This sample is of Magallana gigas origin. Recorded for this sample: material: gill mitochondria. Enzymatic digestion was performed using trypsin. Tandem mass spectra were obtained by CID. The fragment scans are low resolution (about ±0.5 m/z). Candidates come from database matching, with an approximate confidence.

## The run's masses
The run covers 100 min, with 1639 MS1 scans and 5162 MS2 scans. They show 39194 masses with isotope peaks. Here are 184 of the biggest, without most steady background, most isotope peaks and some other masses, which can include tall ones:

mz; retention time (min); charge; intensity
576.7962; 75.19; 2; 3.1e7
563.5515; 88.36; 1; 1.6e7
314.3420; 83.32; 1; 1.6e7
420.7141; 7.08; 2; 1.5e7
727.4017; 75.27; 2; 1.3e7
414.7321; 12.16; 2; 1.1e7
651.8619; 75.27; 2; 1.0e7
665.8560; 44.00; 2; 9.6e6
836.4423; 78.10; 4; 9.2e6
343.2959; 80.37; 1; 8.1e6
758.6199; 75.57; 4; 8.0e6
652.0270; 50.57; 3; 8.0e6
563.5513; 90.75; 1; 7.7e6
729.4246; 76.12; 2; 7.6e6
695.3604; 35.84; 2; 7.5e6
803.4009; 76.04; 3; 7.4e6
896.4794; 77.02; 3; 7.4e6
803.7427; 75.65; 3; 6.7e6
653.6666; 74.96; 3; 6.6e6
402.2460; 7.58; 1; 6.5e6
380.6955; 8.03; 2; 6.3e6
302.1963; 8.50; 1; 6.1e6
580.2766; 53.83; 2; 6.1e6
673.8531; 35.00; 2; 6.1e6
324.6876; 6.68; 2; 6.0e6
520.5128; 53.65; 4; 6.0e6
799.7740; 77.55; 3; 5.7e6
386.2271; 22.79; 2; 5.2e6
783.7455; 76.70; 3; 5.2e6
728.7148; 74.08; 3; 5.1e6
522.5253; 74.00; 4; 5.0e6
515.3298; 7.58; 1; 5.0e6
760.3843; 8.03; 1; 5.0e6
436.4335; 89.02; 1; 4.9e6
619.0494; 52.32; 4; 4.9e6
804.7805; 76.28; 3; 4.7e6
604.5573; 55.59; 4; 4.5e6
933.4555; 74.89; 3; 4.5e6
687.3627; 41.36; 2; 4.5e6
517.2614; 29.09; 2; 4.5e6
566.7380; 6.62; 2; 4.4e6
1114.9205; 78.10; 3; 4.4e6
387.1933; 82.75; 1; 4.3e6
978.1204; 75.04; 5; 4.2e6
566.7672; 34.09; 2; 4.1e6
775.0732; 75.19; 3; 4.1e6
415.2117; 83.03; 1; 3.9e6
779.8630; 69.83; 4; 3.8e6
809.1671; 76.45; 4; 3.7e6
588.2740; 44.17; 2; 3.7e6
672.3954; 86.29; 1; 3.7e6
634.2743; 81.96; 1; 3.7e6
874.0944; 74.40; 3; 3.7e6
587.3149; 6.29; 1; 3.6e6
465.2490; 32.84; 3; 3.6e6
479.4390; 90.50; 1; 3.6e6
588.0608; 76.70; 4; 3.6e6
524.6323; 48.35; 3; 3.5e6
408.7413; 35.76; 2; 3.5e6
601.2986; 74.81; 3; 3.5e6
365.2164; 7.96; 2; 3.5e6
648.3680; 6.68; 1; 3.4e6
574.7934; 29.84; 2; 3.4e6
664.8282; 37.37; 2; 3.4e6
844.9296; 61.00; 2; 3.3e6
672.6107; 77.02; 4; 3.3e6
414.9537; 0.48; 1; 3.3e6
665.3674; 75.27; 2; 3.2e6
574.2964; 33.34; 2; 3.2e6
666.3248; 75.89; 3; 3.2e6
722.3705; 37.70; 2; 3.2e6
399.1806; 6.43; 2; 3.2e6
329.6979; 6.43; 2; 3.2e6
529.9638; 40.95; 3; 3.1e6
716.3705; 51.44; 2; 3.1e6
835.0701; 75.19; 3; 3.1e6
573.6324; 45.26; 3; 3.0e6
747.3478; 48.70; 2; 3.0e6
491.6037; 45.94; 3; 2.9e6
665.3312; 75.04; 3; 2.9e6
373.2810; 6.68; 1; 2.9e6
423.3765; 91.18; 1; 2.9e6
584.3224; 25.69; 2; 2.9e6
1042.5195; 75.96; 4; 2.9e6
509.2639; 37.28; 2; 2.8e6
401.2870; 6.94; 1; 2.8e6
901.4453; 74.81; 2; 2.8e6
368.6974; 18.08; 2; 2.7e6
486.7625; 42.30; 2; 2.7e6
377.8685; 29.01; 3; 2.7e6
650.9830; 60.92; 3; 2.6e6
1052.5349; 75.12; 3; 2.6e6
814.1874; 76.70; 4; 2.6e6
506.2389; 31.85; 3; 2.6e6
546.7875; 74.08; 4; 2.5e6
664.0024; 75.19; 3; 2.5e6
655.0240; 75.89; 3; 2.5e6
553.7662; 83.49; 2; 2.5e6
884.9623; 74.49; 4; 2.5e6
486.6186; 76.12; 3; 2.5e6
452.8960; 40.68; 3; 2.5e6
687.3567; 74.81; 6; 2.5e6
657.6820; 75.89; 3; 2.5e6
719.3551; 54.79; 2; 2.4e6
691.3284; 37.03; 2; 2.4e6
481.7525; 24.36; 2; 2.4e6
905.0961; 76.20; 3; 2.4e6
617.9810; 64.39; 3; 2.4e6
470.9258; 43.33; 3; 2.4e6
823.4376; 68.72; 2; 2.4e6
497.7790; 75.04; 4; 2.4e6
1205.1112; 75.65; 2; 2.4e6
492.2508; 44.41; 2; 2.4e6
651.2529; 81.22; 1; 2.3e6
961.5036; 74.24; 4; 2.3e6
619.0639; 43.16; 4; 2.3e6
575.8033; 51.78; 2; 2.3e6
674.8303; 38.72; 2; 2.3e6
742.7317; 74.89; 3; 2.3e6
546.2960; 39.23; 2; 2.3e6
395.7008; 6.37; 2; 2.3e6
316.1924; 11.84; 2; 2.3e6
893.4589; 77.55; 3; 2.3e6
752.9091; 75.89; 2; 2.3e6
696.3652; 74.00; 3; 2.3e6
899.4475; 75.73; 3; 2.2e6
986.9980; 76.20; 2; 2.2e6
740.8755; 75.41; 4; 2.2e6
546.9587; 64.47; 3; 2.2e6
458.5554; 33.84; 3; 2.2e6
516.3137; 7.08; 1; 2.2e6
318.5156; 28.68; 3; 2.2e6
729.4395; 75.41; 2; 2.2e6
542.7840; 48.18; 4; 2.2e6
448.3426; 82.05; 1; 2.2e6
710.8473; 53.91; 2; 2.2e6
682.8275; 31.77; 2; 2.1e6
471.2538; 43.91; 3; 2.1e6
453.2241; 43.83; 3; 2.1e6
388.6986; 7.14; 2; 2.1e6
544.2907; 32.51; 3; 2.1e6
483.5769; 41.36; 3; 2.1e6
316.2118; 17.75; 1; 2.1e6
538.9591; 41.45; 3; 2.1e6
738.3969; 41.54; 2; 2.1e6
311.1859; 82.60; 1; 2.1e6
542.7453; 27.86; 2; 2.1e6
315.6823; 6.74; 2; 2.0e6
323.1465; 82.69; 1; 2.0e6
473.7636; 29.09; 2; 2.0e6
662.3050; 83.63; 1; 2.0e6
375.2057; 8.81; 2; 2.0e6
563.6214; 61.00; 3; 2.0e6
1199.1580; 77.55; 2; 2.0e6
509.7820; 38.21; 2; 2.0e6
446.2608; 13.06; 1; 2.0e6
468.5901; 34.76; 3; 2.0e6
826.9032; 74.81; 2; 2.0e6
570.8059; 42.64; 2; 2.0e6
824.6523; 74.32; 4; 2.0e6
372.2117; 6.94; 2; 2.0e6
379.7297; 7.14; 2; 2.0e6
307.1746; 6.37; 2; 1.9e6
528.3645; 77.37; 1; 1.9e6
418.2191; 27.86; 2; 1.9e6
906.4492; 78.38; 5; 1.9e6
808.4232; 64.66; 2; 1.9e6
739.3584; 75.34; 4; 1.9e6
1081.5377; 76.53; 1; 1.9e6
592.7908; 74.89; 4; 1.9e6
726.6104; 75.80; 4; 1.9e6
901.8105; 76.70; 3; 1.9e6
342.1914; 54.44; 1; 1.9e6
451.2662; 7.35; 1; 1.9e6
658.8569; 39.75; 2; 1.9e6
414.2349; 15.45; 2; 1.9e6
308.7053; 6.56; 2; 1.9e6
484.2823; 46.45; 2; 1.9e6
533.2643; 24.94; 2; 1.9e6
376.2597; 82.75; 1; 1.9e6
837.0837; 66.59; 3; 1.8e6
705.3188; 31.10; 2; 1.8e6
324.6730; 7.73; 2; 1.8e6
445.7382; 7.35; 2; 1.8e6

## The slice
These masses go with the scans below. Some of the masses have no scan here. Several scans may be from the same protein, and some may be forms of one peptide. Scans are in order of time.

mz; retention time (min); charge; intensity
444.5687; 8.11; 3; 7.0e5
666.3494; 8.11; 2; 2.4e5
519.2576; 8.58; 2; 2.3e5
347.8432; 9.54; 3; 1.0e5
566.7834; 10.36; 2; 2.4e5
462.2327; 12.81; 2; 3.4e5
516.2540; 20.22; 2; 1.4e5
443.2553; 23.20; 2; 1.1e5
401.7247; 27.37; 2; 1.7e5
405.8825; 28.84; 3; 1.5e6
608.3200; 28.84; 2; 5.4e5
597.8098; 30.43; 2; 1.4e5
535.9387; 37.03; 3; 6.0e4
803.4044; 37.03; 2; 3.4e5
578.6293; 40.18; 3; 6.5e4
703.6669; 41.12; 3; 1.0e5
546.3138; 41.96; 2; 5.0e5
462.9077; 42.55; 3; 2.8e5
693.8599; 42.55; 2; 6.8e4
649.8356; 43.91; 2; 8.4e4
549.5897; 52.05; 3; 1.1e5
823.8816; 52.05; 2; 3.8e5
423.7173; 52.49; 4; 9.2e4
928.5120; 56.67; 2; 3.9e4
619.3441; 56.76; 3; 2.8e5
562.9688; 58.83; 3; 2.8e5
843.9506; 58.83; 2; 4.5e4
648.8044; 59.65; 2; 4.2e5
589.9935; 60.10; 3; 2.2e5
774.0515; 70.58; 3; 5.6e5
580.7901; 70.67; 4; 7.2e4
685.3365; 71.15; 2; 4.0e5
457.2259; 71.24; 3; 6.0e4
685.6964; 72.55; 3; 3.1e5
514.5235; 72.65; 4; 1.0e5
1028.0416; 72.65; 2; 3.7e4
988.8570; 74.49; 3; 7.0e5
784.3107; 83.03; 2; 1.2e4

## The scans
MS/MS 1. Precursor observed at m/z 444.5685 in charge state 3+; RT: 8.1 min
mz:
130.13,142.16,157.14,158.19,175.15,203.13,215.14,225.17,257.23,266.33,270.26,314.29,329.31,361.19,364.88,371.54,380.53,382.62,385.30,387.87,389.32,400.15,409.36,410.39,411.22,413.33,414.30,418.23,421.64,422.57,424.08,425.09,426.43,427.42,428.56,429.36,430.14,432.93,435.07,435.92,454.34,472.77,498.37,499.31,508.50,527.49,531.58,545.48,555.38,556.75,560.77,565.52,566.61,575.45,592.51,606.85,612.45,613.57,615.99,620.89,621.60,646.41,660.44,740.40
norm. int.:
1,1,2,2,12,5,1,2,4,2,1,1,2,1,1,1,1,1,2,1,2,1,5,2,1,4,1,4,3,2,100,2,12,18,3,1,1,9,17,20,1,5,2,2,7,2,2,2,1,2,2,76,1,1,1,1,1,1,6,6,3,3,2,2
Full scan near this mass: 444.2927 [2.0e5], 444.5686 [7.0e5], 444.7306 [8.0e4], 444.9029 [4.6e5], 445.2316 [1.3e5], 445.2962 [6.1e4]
Putative peptide: TTNAANIDANKAK, 0.98
Peak labels: 565.52 y11++, 175.15 a2+, 508.50 y10++, 615.99 y12++, 203.13 b2+, 472.77 y9++, 646.41 y6+, 329.31 y3-NH3+

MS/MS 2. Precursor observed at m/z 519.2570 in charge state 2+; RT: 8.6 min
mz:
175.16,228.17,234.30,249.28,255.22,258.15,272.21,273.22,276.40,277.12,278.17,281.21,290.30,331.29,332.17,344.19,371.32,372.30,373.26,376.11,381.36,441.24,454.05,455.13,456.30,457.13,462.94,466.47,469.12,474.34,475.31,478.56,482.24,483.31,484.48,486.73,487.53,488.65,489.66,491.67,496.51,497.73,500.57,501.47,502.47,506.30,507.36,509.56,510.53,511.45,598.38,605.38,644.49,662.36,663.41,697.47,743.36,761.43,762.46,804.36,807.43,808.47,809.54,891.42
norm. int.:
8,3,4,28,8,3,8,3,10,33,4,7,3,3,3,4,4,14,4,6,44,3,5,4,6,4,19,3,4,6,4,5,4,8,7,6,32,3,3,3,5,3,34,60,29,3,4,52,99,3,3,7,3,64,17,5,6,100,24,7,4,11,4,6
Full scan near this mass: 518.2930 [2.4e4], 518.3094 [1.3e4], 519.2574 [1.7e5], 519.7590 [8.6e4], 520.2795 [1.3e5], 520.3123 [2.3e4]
Putative peptide: LYVGSM(ox)HSK, 0.98
Peak labels: 761.43 y7+, 510.53 p-H2O++, 662.36 y6+, 381.36 y7++, 277.12 b2+, 249.28 a2+, 762.46 y7+ iso1, 462.94 y8++, 663.41 y6+ iso1, 372.30 y7-H2O++, 804.36 b7+, 605.38 y5+, 743.36 y7-H2O+, 891.42 b8+, 371.32 y3+, 234.30 y2+

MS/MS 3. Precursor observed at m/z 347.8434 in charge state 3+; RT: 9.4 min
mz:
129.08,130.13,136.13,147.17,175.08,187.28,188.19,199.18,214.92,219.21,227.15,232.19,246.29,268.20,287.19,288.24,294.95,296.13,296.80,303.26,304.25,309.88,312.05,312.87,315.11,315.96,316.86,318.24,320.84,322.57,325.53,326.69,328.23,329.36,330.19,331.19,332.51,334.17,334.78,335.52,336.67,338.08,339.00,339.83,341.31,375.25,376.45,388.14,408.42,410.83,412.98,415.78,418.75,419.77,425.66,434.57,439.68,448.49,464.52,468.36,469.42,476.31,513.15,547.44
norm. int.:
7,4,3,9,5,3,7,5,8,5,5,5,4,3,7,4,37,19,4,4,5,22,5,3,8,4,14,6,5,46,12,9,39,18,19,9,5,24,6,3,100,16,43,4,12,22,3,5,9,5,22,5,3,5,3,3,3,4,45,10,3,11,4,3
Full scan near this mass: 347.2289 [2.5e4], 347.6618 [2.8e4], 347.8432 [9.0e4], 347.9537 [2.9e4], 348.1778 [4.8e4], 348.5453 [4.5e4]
Putative peptide: NPRPSDPMK, 0.45; something else, 0.55
Peak labels: 464.52 y8++, 334.17 b6++, 375.25 y3+, 338.08 y6++, 147.17 y1+, 376.45 y3+ iso1

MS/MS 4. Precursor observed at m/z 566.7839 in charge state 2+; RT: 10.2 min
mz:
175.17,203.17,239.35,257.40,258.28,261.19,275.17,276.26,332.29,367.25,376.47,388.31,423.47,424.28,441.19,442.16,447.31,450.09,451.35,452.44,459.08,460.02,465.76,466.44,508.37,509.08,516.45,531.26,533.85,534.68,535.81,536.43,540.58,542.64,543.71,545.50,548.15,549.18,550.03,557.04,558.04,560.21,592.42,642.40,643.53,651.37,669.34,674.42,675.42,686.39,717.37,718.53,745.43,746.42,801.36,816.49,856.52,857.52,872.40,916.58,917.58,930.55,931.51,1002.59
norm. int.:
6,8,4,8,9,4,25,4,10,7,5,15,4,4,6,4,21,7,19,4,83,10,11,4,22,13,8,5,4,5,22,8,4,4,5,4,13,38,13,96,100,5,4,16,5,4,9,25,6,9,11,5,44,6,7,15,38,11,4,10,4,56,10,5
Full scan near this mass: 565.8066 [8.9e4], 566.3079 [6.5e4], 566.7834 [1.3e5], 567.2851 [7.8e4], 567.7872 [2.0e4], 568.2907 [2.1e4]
Compared with scan 1, this peptide measures about 199.13 Da lighter. Recurring here: scan 1's b2+. Shifted by that mass, divided by the ion's charge: scan 1's y6+ to 447.31 (y4+ here), y11++ to 465.76 (y9++ here), y12++ to 516.45 (y10++ here).
Putative peptide: TTNAANIDANK, 0.99
Peak labels: 558.04 p-H2O++, 930.55 y9+, 745.43 y7+, 674.42 y6+, 447.31 y4+, 388.31 b4+, 816.49 y8+, 465.76 y9++, 931.51 y9+ iso1, 332.29 y3+, 669.34 b7-NH3+, 686.39 b7+, 203.17 b2+, 516.45 y10++, 801.36 b8+, 675.42 y6+ iso1, 175.17 a2+, 746.42 y7+ iso1, 441.19 b5-H2O+, 261.19 y2+, 872.40 b9+

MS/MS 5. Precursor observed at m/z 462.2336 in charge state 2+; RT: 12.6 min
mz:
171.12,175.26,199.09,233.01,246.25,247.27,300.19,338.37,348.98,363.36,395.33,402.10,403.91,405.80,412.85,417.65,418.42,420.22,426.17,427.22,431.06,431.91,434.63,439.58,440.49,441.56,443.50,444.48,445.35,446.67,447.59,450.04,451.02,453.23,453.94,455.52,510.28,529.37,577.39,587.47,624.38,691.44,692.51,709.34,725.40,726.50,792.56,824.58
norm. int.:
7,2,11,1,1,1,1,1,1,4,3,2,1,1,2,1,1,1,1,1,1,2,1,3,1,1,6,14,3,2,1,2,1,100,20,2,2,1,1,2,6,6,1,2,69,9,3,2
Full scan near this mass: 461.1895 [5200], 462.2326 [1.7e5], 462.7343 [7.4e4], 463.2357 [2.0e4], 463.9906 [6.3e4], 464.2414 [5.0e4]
Putative peptide: VVTNDGYR, 0.99
Peak labels: 453.23 p-H2O++, 725.40 y6+, 199.09 b2+, 726.50 y6+ iso1, 171.12 a2+, 624.38 y5+, 363.36 y6++, 395.33 y3+, 412.85 y7++

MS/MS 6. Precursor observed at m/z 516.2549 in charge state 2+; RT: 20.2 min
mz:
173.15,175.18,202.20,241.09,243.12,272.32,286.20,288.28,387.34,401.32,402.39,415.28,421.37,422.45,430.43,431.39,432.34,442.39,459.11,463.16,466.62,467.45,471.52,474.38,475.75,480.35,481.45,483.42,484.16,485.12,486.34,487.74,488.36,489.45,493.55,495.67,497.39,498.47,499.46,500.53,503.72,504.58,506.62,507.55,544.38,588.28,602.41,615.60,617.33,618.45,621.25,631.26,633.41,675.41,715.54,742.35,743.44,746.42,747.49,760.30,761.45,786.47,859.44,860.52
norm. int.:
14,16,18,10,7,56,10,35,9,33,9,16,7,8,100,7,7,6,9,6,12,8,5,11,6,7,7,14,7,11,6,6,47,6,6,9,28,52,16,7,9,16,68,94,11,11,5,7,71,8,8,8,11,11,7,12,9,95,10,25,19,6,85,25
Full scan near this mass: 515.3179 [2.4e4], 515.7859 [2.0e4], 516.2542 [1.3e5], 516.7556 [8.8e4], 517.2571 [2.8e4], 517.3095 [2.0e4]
Putative peptide: TALEESEPR, 0.99
Peak labels: 430.43 y7++, 746.42 y6+, 507.55 p-H2O++, 859.44 y7+, 617.33 y5+, 272.32 y2+, 488.36 y4+, 401.32 y3+, 860.52 y7+ iso1, 760.30 b7+, 175.18 y1+, 415.28 b4+, 173.15 b2+, 742.35 b7-H2O+, 544.38 b5+, 286.20 b3+, 747.49 y6+ iso1, 402.39 y3+ iso1, 631.26 b6+, 618.45 y5+ iso1, 489.45 y4+ iso1

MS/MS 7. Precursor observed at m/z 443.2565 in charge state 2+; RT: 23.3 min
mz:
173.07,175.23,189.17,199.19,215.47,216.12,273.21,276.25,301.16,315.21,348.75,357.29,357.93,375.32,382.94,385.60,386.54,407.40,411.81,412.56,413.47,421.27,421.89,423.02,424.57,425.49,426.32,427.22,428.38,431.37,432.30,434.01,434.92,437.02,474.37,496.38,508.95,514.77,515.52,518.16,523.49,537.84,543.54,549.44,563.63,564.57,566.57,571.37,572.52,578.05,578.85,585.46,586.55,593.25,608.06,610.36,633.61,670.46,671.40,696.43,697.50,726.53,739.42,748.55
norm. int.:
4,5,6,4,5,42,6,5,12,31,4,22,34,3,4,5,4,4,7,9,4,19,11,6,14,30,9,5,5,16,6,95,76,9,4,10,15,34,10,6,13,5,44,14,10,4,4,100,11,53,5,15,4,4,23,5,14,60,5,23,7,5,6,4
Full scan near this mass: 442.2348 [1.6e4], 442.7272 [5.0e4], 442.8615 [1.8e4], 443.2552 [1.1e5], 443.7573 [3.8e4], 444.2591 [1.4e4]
Putative peptide: TNVPVVEK, 0.99
Peak labels: 571.37 y5+, 434.01 p-H2O++, 670.46 y6+, 216.12 b2+, 315.21 b3+, 357.29 y3-H2O+, 572.52 y5+ iso1, 739.42 b7+, 671.40 y6+ iso1, 276.25 y2+, 610.36 b6+, 199.19 b2-NH3+, 474.37 y4+, 375.32 y3+

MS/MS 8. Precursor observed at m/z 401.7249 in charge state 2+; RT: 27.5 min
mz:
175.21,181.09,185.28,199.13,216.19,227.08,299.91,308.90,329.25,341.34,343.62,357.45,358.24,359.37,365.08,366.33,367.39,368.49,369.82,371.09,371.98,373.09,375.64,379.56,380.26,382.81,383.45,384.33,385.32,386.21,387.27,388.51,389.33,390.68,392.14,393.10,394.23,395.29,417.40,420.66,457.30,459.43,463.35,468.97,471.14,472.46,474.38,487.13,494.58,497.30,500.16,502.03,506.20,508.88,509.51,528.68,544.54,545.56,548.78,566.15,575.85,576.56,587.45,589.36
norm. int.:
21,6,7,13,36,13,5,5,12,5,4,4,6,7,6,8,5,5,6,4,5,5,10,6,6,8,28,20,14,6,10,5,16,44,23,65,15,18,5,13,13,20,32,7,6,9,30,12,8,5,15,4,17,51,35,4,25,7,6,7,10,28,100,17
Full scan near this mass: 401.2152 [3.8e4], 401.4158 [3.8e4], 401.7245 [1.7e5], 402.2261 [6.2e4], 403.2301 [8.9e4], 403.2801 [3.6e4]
Putative peptide: none found

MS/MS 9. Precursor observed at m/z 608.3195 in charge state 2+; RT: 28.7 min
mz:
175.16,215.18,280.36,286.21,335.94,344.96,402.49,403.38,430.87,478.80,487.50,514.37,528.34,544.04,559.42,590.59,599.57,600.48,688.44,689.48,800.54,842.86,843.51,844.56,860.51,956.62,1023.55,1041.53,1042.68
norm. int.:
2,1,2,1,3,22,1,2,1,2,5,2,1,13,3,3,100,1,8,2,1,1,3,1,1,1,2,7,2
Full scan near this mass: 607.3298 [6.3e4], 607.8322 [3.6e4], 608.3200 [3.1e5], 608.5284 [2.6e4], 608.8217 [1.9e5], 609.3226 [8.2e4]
Putative peptide: EIIGDERVER, 0.99
Peak labels: 599.57 p-H2O++, 344.96 y5++, 544.04 y9++, 688.44 y5+, 1041.53 b9+, 487.50 y8++, 335.94 y5-H2O++, 559.42 y4+, 843.51 y7-NH3+, 1042.68 b9+ iso1, 1023.55 b9-H2O+, 689.48 y5+ iso1, 175.16 y1+, 528.34 b5+, 215.18 a2+, 844.56 y7-NH3+ iso1

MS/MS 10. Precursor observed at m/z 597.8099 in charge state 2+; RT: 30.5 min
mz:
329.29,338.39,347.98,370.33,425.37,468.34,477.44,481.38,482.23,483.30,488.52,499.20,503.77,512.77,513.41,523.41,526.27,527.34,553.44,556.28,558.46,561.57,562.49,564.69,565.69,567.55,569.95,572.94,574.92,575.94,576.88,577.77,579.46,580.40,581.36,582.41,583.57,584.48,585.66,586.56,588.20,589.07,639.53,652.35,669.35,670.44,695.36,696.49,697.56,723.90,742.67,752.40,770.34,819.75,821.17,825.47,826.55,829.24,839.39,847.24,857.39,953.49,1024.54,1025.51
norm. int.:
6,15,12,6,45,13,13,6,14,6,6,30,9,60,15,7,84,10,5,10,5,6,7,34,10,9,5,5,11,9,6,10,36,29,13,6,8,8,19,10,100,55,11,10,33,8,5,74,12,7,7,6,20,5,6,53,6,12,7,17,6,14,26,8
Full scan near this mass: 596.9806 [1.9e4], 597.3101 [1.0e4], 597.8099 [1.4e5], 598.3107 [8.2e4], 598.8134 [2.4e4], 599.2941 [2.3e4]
Putative peptide: AVAQEGITSYR, 0.99
Peak labels: 526.27 y4+, 696.49 y6+, 512.77 y9++, 825.47 y7+, 425.37 y3+, 669.35 b7+, 499.20 b5+, 1024.54 y9+, 770.34 b8+, 338.39 y2+, 953.49 y8+, 482.23 b5-NH3+, 477.44 y8++, 697.56 y6+ iso1, 639.53 y5+, 652.35 b7-NH3+, 556.28 b6+, 527.34 y4+ iso1, 1025.51 y9+ iso1, 670.44 b7+ iso1, 839.39 b9-H2O+, 562.49 y10++, 857.39 b9+, 481.38 b5-H2O+, 370.33 b4+, 826.55 y7+ iso1, 752.40 b8-H2O+, 483.30 b5-NH3+ iso1

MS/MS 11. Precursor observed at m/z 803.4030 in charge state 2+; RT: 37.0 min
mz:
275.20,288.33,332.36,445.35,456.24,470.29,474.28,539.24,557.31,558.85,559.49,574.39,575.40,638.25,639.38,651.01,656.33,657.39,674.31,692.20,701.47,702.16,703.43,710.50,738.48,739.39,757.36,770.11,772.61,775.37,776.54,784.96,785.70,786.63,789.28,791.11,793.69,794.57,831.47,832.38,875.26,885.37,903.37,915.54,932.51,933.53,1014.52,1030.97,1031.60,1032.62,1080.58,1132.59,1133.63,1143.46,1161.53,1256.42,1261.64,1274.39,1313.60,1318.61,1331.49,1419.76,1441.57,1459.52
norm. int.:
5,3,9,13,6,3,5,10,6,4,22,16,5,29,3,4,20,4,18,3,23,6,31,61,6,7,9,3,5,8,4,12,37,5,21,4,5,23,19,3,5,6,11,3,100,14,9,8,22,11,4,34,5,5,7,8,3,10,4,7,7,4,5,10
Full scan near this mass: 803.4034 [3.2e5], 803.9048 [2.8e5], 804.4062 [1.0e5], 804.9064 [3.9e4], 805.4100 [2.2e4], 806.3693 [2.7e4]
Putative peptide: SVTGETVTQEELGGAK, 0.99
Peak labels: 932.51 y9+, 710.50 y14++, 1132.59 y11+, 703.43 y7+, 794.57 p-H2O++, 701.47 y14-H2O++, 1031.60 y10+, 656.33 b7-H2O+, 831.47 y8+, 674.31 b7+, 574.39 y6+, 933.53 y9+ iso1, 445.35 y5+, 903.37 b9+, 757.36 b8-H2O+, 332.36 y4+, 1014.52 b10-H2O+ or y10-NH3+, 775.37 b8+, 1318.61 y13+, 1161.53 b11+, 456.24 b5-H2O+, 275.20 y3+, 474.28 b5+, 1313.60 b13-H2O+, 1419.76 y14+, 776.54 b8+ iso1, 1261.64 y12+, 832.38 y8+ iso1, 288.33 b3+, 915.54 y9-NH3+

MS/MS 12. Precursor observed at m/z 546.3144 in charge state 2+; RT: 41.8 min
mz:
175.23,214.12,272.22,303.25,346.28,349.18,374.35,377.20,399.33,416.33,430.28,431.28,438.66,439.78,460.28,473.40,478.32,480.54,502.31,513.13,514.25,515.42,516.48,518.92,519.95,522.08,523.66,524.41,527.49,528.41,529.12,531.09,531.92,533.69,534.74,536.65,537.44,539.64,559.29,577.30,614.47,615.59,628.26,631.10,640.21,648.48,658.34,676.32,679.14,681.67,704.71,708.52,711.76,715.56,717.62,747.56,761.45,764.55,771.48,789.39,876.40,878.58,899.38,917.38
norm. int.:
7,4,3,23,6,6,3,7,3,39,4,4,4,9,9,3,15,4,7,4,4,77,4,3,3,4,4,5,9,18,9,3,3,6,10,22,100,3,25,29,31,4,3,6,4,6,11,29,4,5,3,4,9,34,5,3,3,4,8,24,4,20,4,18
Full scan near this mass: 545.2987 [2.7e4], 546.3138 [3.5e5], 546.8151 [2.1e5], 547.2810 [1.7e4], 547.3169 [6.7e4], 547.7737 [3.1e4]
Putative peptide: GGVYTVVIQR, 0.99
Peak labels: 537.44 p-H2O++, 515.42 y4+, 416.33 y3+, 715.56 y6+, 614.47 y5+, 577.30 b6+, 676.32 b7+, 559.29 b6-H2O+, 789.39 b8+, 303.25 y2+, 878.58 y7+, 478.32 b5+, 658.34 b7-H2O+, 439.78 y7++, 460.28 b5-H2O+, 771.48 b8-H2O+, 377.20 b4+, 175.23 y1+, 648.48 a7+, 214.12 b3+, 516.48 y4+ iso1, 615.59 y5+ iso1, 399.33 y3-NH3+

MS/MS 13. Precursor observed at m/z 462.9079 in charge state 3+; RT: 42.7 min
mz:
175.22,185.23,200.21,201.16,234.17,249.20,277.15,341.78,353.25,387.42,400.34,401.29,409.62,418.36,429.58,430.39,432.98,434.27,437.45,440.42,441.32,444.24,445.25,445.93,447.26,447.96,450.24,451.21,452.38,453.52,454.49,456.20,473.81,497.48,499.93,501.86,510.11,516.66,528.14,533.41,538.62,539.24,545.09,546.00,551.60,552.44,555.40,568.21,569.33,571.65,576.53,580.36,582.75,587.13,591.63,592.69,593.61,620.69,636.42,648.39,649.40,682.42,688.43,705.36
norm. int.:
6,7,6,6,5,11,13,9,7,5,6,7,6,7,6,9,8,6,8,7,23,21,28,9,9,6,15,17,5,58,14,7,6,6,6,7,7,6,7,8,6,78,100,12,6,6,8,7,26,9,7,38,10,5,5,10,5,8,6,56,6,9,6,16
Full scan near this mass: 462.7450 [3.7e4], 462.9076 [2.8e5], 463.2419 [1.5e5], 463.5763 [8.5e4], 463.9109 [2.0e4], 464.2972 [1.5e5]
Putative peptide: NLKGYELQYMK, 0.99
Peak labels: 580.36 y9++, 569.33 y4+, 441.32 y3+, 705.36 b6+, 341.78 y5++, 682.42 y5+, 555.40 b9++, 200.21 a2+

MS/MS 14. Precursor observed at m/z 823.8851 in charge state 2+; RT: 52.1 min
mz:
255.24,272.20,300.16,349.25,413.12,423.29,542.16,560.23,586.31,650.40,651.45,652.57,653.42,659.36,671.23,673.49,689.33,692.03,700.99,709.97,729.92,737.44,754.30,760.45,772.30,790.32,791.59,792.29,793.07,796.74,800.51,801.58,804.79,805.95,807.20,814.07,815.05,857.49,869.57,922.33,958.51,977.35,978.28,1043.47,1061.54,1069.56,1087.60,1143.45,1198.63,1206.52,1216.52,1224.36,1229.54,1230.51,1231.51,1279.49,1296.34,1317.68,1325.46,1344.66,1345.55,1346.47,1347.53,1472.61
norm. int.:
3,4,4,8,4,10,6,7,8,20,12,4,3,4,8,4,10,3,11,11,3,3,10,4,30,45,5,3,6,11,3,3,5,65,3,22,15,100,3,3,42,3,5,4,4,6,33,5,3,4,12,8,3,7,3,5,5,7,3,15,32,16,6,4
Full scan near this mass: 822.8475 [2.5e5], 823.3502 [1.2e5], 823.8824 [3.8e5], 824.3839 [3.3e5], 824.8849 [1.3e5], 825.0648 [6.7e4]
Putative peptide: DLTTEETPSSYTFR, 0.99
Peak labels: 857.49 y7+, 790.32 b7+, 958.51 y8+, 1087.60 y9+, 772.30 b7-H2O+, 650.40 y11-H2O++, 1216.52 y10+, 709.97 y12++, 700.99 y12-H2O++, 689.33 b6+, 423.29 y3+, 671.23 b6-H2O+, 586.31 y4+, 1317.68 y11+, 560.23 b5+, 1069.56 y9-H2O+, 673.49 y5+, 659.36 y11++, 1206.52 b11-H2O+, 1472.61 b13+, 1061.54 b10+, 760.45 y6+, 1043.47 b10-H2O+, 1198.63 y10-H2O+, 869.57 b8-H2O+

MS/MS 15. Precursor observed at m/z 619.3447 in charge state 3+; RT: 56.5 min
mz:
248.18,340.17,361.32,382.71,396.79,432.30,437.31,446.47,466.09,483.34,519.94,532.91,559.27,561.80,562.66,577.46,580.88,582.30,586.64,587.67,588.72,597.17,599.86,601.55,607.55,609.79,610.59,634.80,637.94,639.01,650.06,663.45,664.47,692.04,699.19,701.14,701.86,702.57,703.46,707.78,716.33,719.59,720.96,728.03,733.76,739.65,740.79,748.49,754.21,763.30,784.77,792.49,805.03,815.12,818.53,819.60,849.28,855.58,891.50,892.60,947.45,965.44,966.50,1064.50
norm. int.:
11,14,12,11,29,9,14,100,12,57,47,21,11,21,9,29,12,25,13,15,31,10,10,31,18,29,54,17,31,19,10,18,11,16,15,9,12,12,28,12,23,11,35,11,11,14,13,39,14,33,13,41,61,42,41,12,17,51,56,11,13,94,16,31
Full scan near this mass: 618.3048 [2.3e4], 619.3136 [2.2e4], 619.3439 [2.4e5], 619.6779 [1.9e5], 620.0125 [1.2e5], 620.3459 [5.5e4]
Putative peptide: KVPEQPLVFDDGGIITK, 0.99
Peak labels: 446.47 b8++, 965.44 y9+, 805.03 b15++, 483.34 y9++, 891.50 b8+, 855.58 b16++, 519.94 b9++, 815.12 y15++, 818.53 y8+, 792.49 b7+, 748.49 b14++, 637.94 y12++, 1064.50 y10+, 577.46 b10++, 396.79 b7++, 703.46 y7+, 582.30 b5+, 532.91 y10++, 663.45 b12++, 634.80 b11++, 966.50 y9+ iso1, 692.04 b13++, 437.31 b4-NH3+ or b8-H2O++, 340.17 b6++, 361.32 y3+, 819.60 y8+ iso1, 701.86 y13++, 248.18 y2+, 892.60 b8+ iso1

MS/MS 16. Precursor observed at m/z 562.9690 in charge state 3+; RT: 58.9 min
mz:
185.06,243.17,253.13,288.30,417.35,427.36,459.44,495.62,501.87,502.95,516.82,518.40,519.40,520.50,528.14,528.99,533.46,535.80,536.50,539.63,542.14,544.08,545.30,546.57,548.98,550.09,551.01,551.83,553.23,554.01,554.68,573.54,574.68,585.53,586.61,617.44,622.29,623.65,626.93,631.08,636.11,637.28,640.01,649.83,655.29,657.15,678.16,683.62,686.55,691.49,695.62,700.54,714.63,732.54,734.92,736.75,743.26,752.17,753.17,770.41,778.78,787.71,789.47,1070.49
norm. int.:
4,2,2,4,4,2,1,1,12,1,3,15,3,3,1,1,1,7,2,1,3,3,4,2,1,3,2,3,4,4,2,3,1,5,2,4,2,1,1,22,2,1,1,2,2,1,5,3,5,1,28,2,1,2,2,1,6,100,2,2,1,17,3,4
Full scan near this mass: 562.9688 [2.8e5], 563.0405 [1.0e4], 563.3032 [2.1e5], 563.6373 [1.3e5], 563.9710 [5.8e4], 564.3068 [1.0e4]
Putative peptide: LALEDLDKGDVTEIR, 0.99
Peak labels: 752.17 y13++, 695.62 y12++, 631.08 y11++, 787.71 y14++, 518.40 y4+, 501.87 y13+++, 535.80 b10++, 686.55 y12-H2O++, 585.53 b11++, 288.30 y2+, 417.35 y3+, 617.44 y5+, 185.06 b2+, 1070.49 b10+, 573.54 y10++, 519.40 y4+ iso1, 516.82 y9++, 789.47 y7+, 700.54 b13++, 636.11 b12++, 427.36 b4+

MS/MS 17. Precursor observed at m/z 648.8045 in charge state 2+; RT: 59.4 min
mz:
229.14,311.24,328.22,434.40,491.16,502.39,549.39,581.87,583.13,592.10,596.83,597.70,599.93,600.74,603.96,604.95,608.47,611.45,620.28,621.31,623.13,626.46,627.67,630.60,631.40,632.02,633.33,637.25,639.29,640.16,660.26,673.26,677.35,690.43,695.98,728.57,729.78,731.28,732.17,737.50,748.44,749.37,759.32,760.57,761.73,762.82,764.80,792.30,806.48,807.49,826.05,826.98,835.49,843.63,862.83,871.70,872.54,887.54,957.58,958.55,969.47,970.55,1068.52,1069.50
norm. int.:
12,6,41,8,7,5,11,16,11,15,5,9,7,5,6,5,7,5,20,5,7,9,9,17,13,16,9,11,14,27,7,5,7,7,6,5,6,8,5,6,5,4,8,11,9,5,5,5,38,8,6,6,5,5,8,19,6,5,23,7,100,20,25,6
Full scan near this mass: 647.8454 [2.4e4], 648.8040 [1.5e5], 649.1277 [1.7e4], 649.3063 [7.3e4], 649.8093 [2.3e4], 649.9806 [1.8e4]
Putative peptide: NNVYWADWTK, 0.99
Peak labels: 969.47 y7+, 328.22 b3+, 806.48 y6+, 640.16 p-H2O++, 1068.52 y8+, 620.28 y5+, 970.55 y7+ iso1, 592.10 y9++, 229.14 b2+, 549.39 y4+, 807.49 y6+ iso1, 434.40 y3+, 731.28 b6-NH3+, 491.16 b4+, 660.26 b5-NH3+, 677.35 b5+, 311.24 b3-NH3+, 1069.50 y8+ iso1, 748.44 b6+, 621.31 y5+ iso1, 732.17 b6-NH3+ iso1

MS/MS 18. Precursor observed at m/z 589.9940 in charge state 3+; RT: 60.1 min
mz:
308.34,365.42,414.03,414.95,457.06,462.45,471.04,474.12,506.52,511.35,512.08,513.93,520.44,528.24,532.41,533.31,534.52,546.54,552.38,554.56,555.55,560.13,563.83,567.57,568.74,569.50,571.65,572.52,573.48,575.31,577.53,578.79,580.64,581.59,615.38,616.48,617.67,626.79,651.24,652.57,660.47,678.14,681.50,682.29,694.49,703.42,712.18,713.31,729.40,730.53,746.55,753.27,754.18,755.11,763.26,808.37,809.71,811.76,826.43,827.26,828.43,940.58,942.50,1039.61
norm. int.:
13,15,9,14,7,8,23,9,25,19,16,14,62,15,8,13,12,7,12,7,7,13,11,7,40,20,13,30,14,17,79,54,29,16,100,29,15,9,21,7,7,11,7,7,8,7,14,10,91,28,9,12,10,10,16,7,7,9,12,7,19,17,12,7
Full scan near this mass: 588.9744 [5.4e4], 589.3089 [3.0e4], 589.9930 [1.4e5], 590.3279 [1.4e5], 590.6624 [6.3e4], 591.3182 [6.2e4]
Putative peptide: VLHYLSLNVNPEELK, 0.99
Peak labels: 615.38 y5+, 729.40 y6+, 577.53 b10++, 520.44 b9++, 568.74 b10-H2O++ or b10-NH3++, 616.48 y5+ iso1, 730.53 y6+ iso1, 471.04 b8++, 828.43 y7+, 940.58 b8+, 365.42 y6++, 528.24 y9++, 414.95 y7++, 308.34 y5++, 826.43 b7+, 942.50 y8+, 755.11 b13++, 811.76 b14++, 414.03 b7++, 827.26 b7+ iso1, 681.50 b12-H2O++, 1039.61 b9+

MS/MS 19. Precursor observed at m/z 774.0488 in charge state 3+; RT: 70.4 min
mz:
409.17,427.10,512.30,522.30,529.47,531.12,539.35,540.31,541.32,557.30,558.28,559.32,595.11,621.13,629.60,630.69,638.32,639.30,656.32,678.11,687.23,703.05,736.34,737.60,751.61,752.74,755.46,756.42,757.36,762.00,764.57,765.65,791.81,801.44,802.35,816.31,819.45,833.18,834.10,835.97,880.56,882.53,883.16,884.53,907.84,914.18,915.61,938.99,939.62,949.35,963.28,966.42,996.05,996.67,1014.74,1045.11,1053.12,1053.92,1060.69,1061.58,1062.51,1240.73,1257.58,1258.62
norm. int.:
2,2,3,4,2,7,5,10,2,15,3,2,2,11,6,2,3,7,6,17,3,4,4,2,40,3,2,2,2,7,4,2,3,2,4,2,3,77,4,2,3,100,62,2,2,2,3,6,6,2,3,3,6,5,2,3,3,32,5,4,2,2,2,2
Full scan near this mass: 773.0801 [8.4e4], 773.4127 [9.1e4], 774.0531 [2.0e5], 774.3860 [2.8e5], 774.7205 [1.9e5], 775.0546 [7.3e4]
Putative peptide: TLDNIVYFNPEGAHSTSWLR, 0.99
Peak labels: 882.53 y15++, 833.18 y14++, 751.61 y13++, 1053.92 y18++, 678.11 y12++, 557.30 b5+, 621.13 y11++, 540.31 b5-NH3+, 639.30 b6-NH3+, 656.32 b6+, 996.05 y17++, 938.99 y16++, 539.35 b5-H2O+, 802.35 b7-NH3+, 638.32 b6-H2O+, 558.28 b5+ iso1, 819.45 b7+, 880.56 b16++, 966.42 b8+, 801.44 b7-H2O+, 1240.73 y11+, 541.32 b5-NH3+ iso1

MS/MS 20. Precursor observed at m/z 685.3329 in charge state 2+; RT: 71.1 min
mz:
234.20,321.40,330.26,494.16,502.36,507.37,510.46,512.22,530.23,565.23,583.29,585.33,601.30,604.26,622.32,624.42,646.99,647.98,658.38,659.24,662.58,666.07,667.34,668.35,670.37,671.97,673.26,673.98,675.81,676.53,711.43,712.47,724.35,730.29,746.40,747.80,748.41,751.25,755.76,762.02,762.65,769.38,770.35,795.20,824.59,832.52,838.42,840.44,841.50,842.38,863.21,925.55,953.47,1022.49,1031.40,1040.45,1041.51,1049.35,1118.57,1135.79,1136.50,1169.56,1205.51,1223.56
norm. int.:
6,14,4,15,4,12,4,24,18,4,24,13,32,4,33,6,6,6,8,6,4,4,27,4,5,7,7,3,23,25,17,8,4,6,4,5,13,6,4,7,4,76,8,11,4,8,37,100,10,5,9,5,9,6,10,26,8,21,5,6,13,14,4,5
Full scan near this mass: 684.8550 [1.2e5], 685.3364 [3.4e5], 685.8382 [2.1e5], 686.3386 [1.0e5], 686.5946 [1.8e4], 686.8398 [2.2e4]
Putative peptide: SIESLAFDWSSK, 0.99
Peak labels: 840.44 y7+, 769.38 y6+, 622.32 y5+, 601.30 b6+, 1040.45 y9+, 676.53 p-H2O++, 512.22 b5-H2O+, 583.29 b6-H2O+, 530.23 b5+, 1169.56 y10+, 748.41 b7+, 1136.50 b10+, 585.33 y10++, 507.37 y4+, 1031.40 b9-H2O+, 841.50 y7+ iso1, 953.47 y8+, 770.35 y6+ iso1, 1041.51 y9+ iso1, 730.29 b7-H2O+, 234.20 y2+, 1022.49 y9-H2O+, 1223.56 b11+, 1118.57 b10-H2O+, 330.26 b3+, 502.36 a5+, 1205.51 b11-H2O+, 604.26 y5-H2O+

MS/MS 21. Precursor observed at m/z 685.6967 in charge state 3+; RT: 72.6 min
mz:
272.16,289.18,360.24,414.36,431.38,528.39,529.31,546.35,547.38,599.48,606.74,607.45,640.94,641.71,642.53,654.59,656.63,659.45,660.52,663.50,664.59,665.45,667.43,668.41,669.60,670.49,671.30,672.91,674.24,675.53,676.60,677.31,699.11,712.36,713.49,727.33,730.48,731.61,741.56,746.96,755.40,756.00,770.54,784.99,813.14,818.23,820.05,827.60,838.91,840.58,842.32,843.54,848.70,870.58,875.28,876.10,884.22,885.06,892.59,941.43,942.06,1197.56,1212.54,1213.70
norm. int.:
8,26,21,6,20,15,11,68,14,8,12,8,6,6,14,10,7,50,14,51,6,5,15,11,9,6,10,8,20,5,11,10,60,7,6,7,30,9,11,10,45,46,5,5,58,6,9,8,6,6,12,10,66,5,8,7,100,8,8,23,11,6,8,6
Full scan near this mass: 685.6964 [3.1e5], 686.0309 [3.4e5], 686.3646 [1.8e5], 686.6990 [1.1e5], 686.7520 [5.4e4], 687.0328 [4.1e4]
Putative peptide: KLEQDINELEIALDAANR, 0.99
Peak labels: 884.22 b16++, 546.35 y5+, 848.70 b15++, 699.11 b12++, 813.14 b14++, 663.50 b11++, 659.45 y6+, 755.40 b13++, 730.48 y7+, 289.18 y2+, 941.43 b17++, 360.24 y3+, 431.38 y4+, 528.39 y5-H2O+, 547.38 y5+ iso1, 660.52 y6+ iso1, 606.74 b10++, 654.59 b11-H2O++, 731.61 y7+ iso1, 272.16 y2-NH3+, 727.33 b6+, 414.36 y4-NH3+

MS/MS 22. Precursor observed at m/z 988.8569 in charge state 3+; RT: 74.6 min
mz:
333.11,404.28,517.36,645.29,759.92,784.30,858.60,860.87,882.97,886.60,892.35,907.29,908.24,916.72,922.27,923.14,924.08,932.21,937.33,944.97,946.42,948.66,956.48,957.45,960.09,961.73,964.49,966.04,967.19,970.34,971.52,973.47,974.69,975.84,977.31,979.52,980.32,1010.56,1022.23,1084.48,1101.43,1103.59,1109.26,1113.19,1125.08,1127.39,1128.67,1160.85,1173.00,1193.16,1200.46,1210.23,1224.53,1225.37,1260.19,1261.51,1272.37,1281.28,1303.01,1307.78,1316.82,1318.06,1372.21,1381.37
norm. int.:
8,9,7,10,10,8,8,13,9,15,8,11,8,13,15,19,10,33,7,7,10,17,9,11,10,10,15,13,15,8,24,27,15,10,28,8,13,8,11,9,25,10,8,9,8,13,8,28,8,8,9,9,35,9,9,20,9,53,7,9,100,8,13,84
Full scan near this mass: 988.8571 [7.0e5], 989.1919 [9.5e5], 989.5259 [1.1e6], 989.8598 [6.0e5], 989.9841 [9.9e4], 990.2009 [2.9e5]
Putative peptide: LQVEHTVTEEVTGIDLVQSQIQIAEGK, 0.99
Peak labels: 1316.82 b24++, 1381.37 b25++, 1281.28 b23++, 1224.53 b22++, 932.21 b17++, 1160.85 b21++, 973.47 y9+, 1101.43 y10+, 964.49 y18++, 886.60 y8+, 1372.21 b25-H2O++, 759.92 b14-H2O++, 645.29 y6+, 882.97 b16++, 1272.37 b23-H2O++, 956.48 y9-NH3+, 404.28 y4+ or b7++, 1200.46 y11+, 1084.48 y10-NH3+, 1307.78 b24-H2O++, 333.11 y3+, 517.36 y5+

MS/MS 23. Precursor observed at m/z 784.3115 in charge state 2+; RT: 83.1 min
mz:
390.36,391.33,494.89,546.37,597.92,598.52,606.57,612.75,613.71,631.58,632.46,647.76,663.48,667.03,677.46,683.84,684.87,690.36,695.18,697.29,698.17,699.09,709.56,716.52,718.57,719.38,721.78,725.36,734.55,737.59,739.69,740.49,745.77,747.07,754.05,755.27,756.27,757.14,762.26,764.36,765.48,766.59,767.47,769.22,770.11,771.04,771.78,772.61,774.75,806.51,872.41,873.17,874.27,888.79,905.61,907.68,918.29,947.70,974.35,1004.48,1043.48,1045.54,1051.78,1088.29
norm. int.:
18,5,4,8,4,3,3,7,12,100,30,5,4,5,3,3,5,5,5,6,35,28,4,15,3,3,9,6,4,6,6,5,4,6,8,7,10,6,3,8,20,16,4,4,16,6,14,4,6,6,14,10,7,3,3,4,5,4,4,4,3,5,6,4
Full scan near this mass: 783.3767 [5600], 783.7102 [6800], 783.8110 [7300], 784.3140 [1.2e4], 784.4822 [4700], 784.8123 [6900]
Putative peptide: no confident match

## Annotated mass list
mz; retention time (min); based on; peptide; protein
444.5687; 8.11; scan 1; TTNAANIDANKAK; protein-tyrosine-phosphatase (A0A8W8J8L1)
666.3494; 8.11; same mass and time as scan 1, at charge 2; TTNAANIDANKAK; protein-tyrosine-phosphatase (A0A8W8J8L1)
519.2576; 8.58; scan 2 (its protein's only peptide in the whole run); LYVGSM(ox)HSK; ATPase subunit 6 (Q9T7K7) (rests on one peptide)
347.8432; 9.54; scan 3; NPRPSDPMK (only a guess); Sortilin-related receptor (K1QXA9), if the peptide is right
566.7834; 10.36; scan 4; TTNAANIDANK; protein-tyrosine-phosphatase (A0A8W8J8L1)
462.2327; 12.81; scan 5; VVTNDGYR; Sortilin-related receptor (K1QXA9)
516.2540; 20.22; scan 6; TALEESEPR; Dynein heavy chain 10, axonemal (K1R5R4)
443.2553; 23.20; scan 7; TNVPVVEK; EF-hand domain-containing protein (K1PW59)
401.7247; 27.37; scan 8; no label; -
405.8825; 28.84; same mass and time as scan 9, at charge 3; EIIGDERVER; Microsomal glutathione S-transferase 1 (A0A8W8LAE1)
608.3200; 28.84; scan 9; EIIGDERVER; Microsomal glutathione S-transferase 1 (A0A8W8LAE1)
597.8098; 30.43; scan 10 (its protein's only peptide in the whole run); AVAQEGITSYR; Fibronectin type-III domain-containing protein (A0A8W8LU69) (rests on one peptide)
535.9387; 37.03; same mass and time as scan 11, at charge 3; SVTGETVTQEELGGAK; Propionyl-CoA carboxylase beta chain, mitochondrial (K1RNB5)
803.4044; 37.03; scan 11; SVTGETVTQEELGGAK; Propionyl-CoA carboxylase beta chain, mitochondrial (K1RNB5)
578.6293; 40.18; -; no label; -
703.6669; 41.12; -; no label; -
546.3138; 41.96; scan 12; GGVYTVVIQR; Sortilin-related receptor (K1QXA9)
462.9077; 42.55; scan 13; NLKGYELQYMK; Sortilin-related receptor (K1QXA9)
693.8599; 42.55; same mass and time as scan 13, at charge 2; NLKGYELQYMK; Sortilin-related receptor (K1QXA9)
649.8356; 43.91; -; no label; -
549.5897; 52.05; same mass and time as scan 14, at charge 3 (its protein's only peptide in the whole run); DLTTEETPSSYTFR; Cadherin domain-containing protein (A0A8W8I4S0) (rests on one peptide)
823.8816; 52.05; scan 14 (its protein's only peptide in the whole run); DLTTEETPSSYTFR; Cadherin domain-containing protein (A0A8W8I4S0) (rests on one peptide)
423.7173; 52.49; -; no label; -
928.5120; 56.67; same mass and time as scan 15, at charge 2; KVPEQPLVFDDGGIITK; Sortilin-related receptor (K1QXA9)
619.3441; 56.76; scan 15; KVPEQPLVFDDGGIITK; Sortilin-related receptor (K1QXA9)
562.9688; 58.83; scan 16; LALEDLDKGDVTEIR; Dynein heavy chain 10, axonemal (K1R5R4)
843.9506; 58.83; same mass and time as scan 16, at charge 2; LALEDLDKGDVTEIR; Dynein heavy chain 10, axonemal (K1R5R4)
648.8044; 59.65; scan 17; NNVYWADWTK; Sortilin-related receptor (K1QXA9)
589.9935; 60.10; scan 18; VLHYLSLNVNPEELK; EF-hand domain-containing protein (K1PW59)
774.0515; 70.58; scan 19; TLDNIVYFNPEGAHSTSWLR; Sortilin-related receptor (K1QXA9)
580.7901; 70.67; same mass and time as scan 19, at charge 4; TLDNIVYFNPEGAHSTSWLR; Sortilin-related receptor (K1QXA9)
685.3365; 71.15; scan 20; SIESLAFDWSSK; Sortilin-related receptor (K1QXA9)
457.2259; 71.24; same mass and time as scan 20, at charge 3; SIESLAFDWSSK; Sortilin-related receptor (K1QXA9)
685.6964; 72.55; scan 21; KLEQDINELEIALDAANR; Paramyosin (A0A8W8M4N2)
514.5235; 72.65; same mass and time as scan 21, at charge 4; KLEQDINELEIALDAANR; Paramyosin (A0A8W8M4N2)
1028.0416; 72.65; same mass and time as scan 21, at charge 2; KLEQDINELEIALDAANR; Paramyosin (A0A8W8M4N2)
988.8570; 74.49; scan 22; LQVEHTVTEEVTGIDLVQSQIQIAEGK; Pyruvate carboxylase (A0A8W8HSZ2)
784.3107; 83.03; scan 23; no label; -

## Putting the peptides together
- Scans 1 and 4: 2 peptides of protein-tyrosine-phosphatase (A0A8W8J8L1, Magallana gigas). These scans cover residues 864-876 of its 1181 residues.
- Scans 5, 12, 13, 15, 17, 19 and 20: 7 peptides of Sortilin-related receptor (CGI_10011205, K1QXA9, Magallana gigas). These scans cover residues 340-359, 796-807, 940-949, 1575-1591, 1861-1870, 1924-1934 and 1973-1980 of its 2085 residues. Scan 3 may belong here too.
- Scans 6 and 16: 2 peptides of Dynein heavy chain 10, axonemal (CGI_10024887, K1R5R4, Magallana gigas). These scans cover residues 2978-2986 and 3383-3397 of its 5116 residues.
- Scans 7 and 18: 2 peptides of EF-hand domain-containing protein (CGI_10020924, K1PW59, Magallana gigas). These scans cover residues 431-445 and 488-495 of its 957 residues.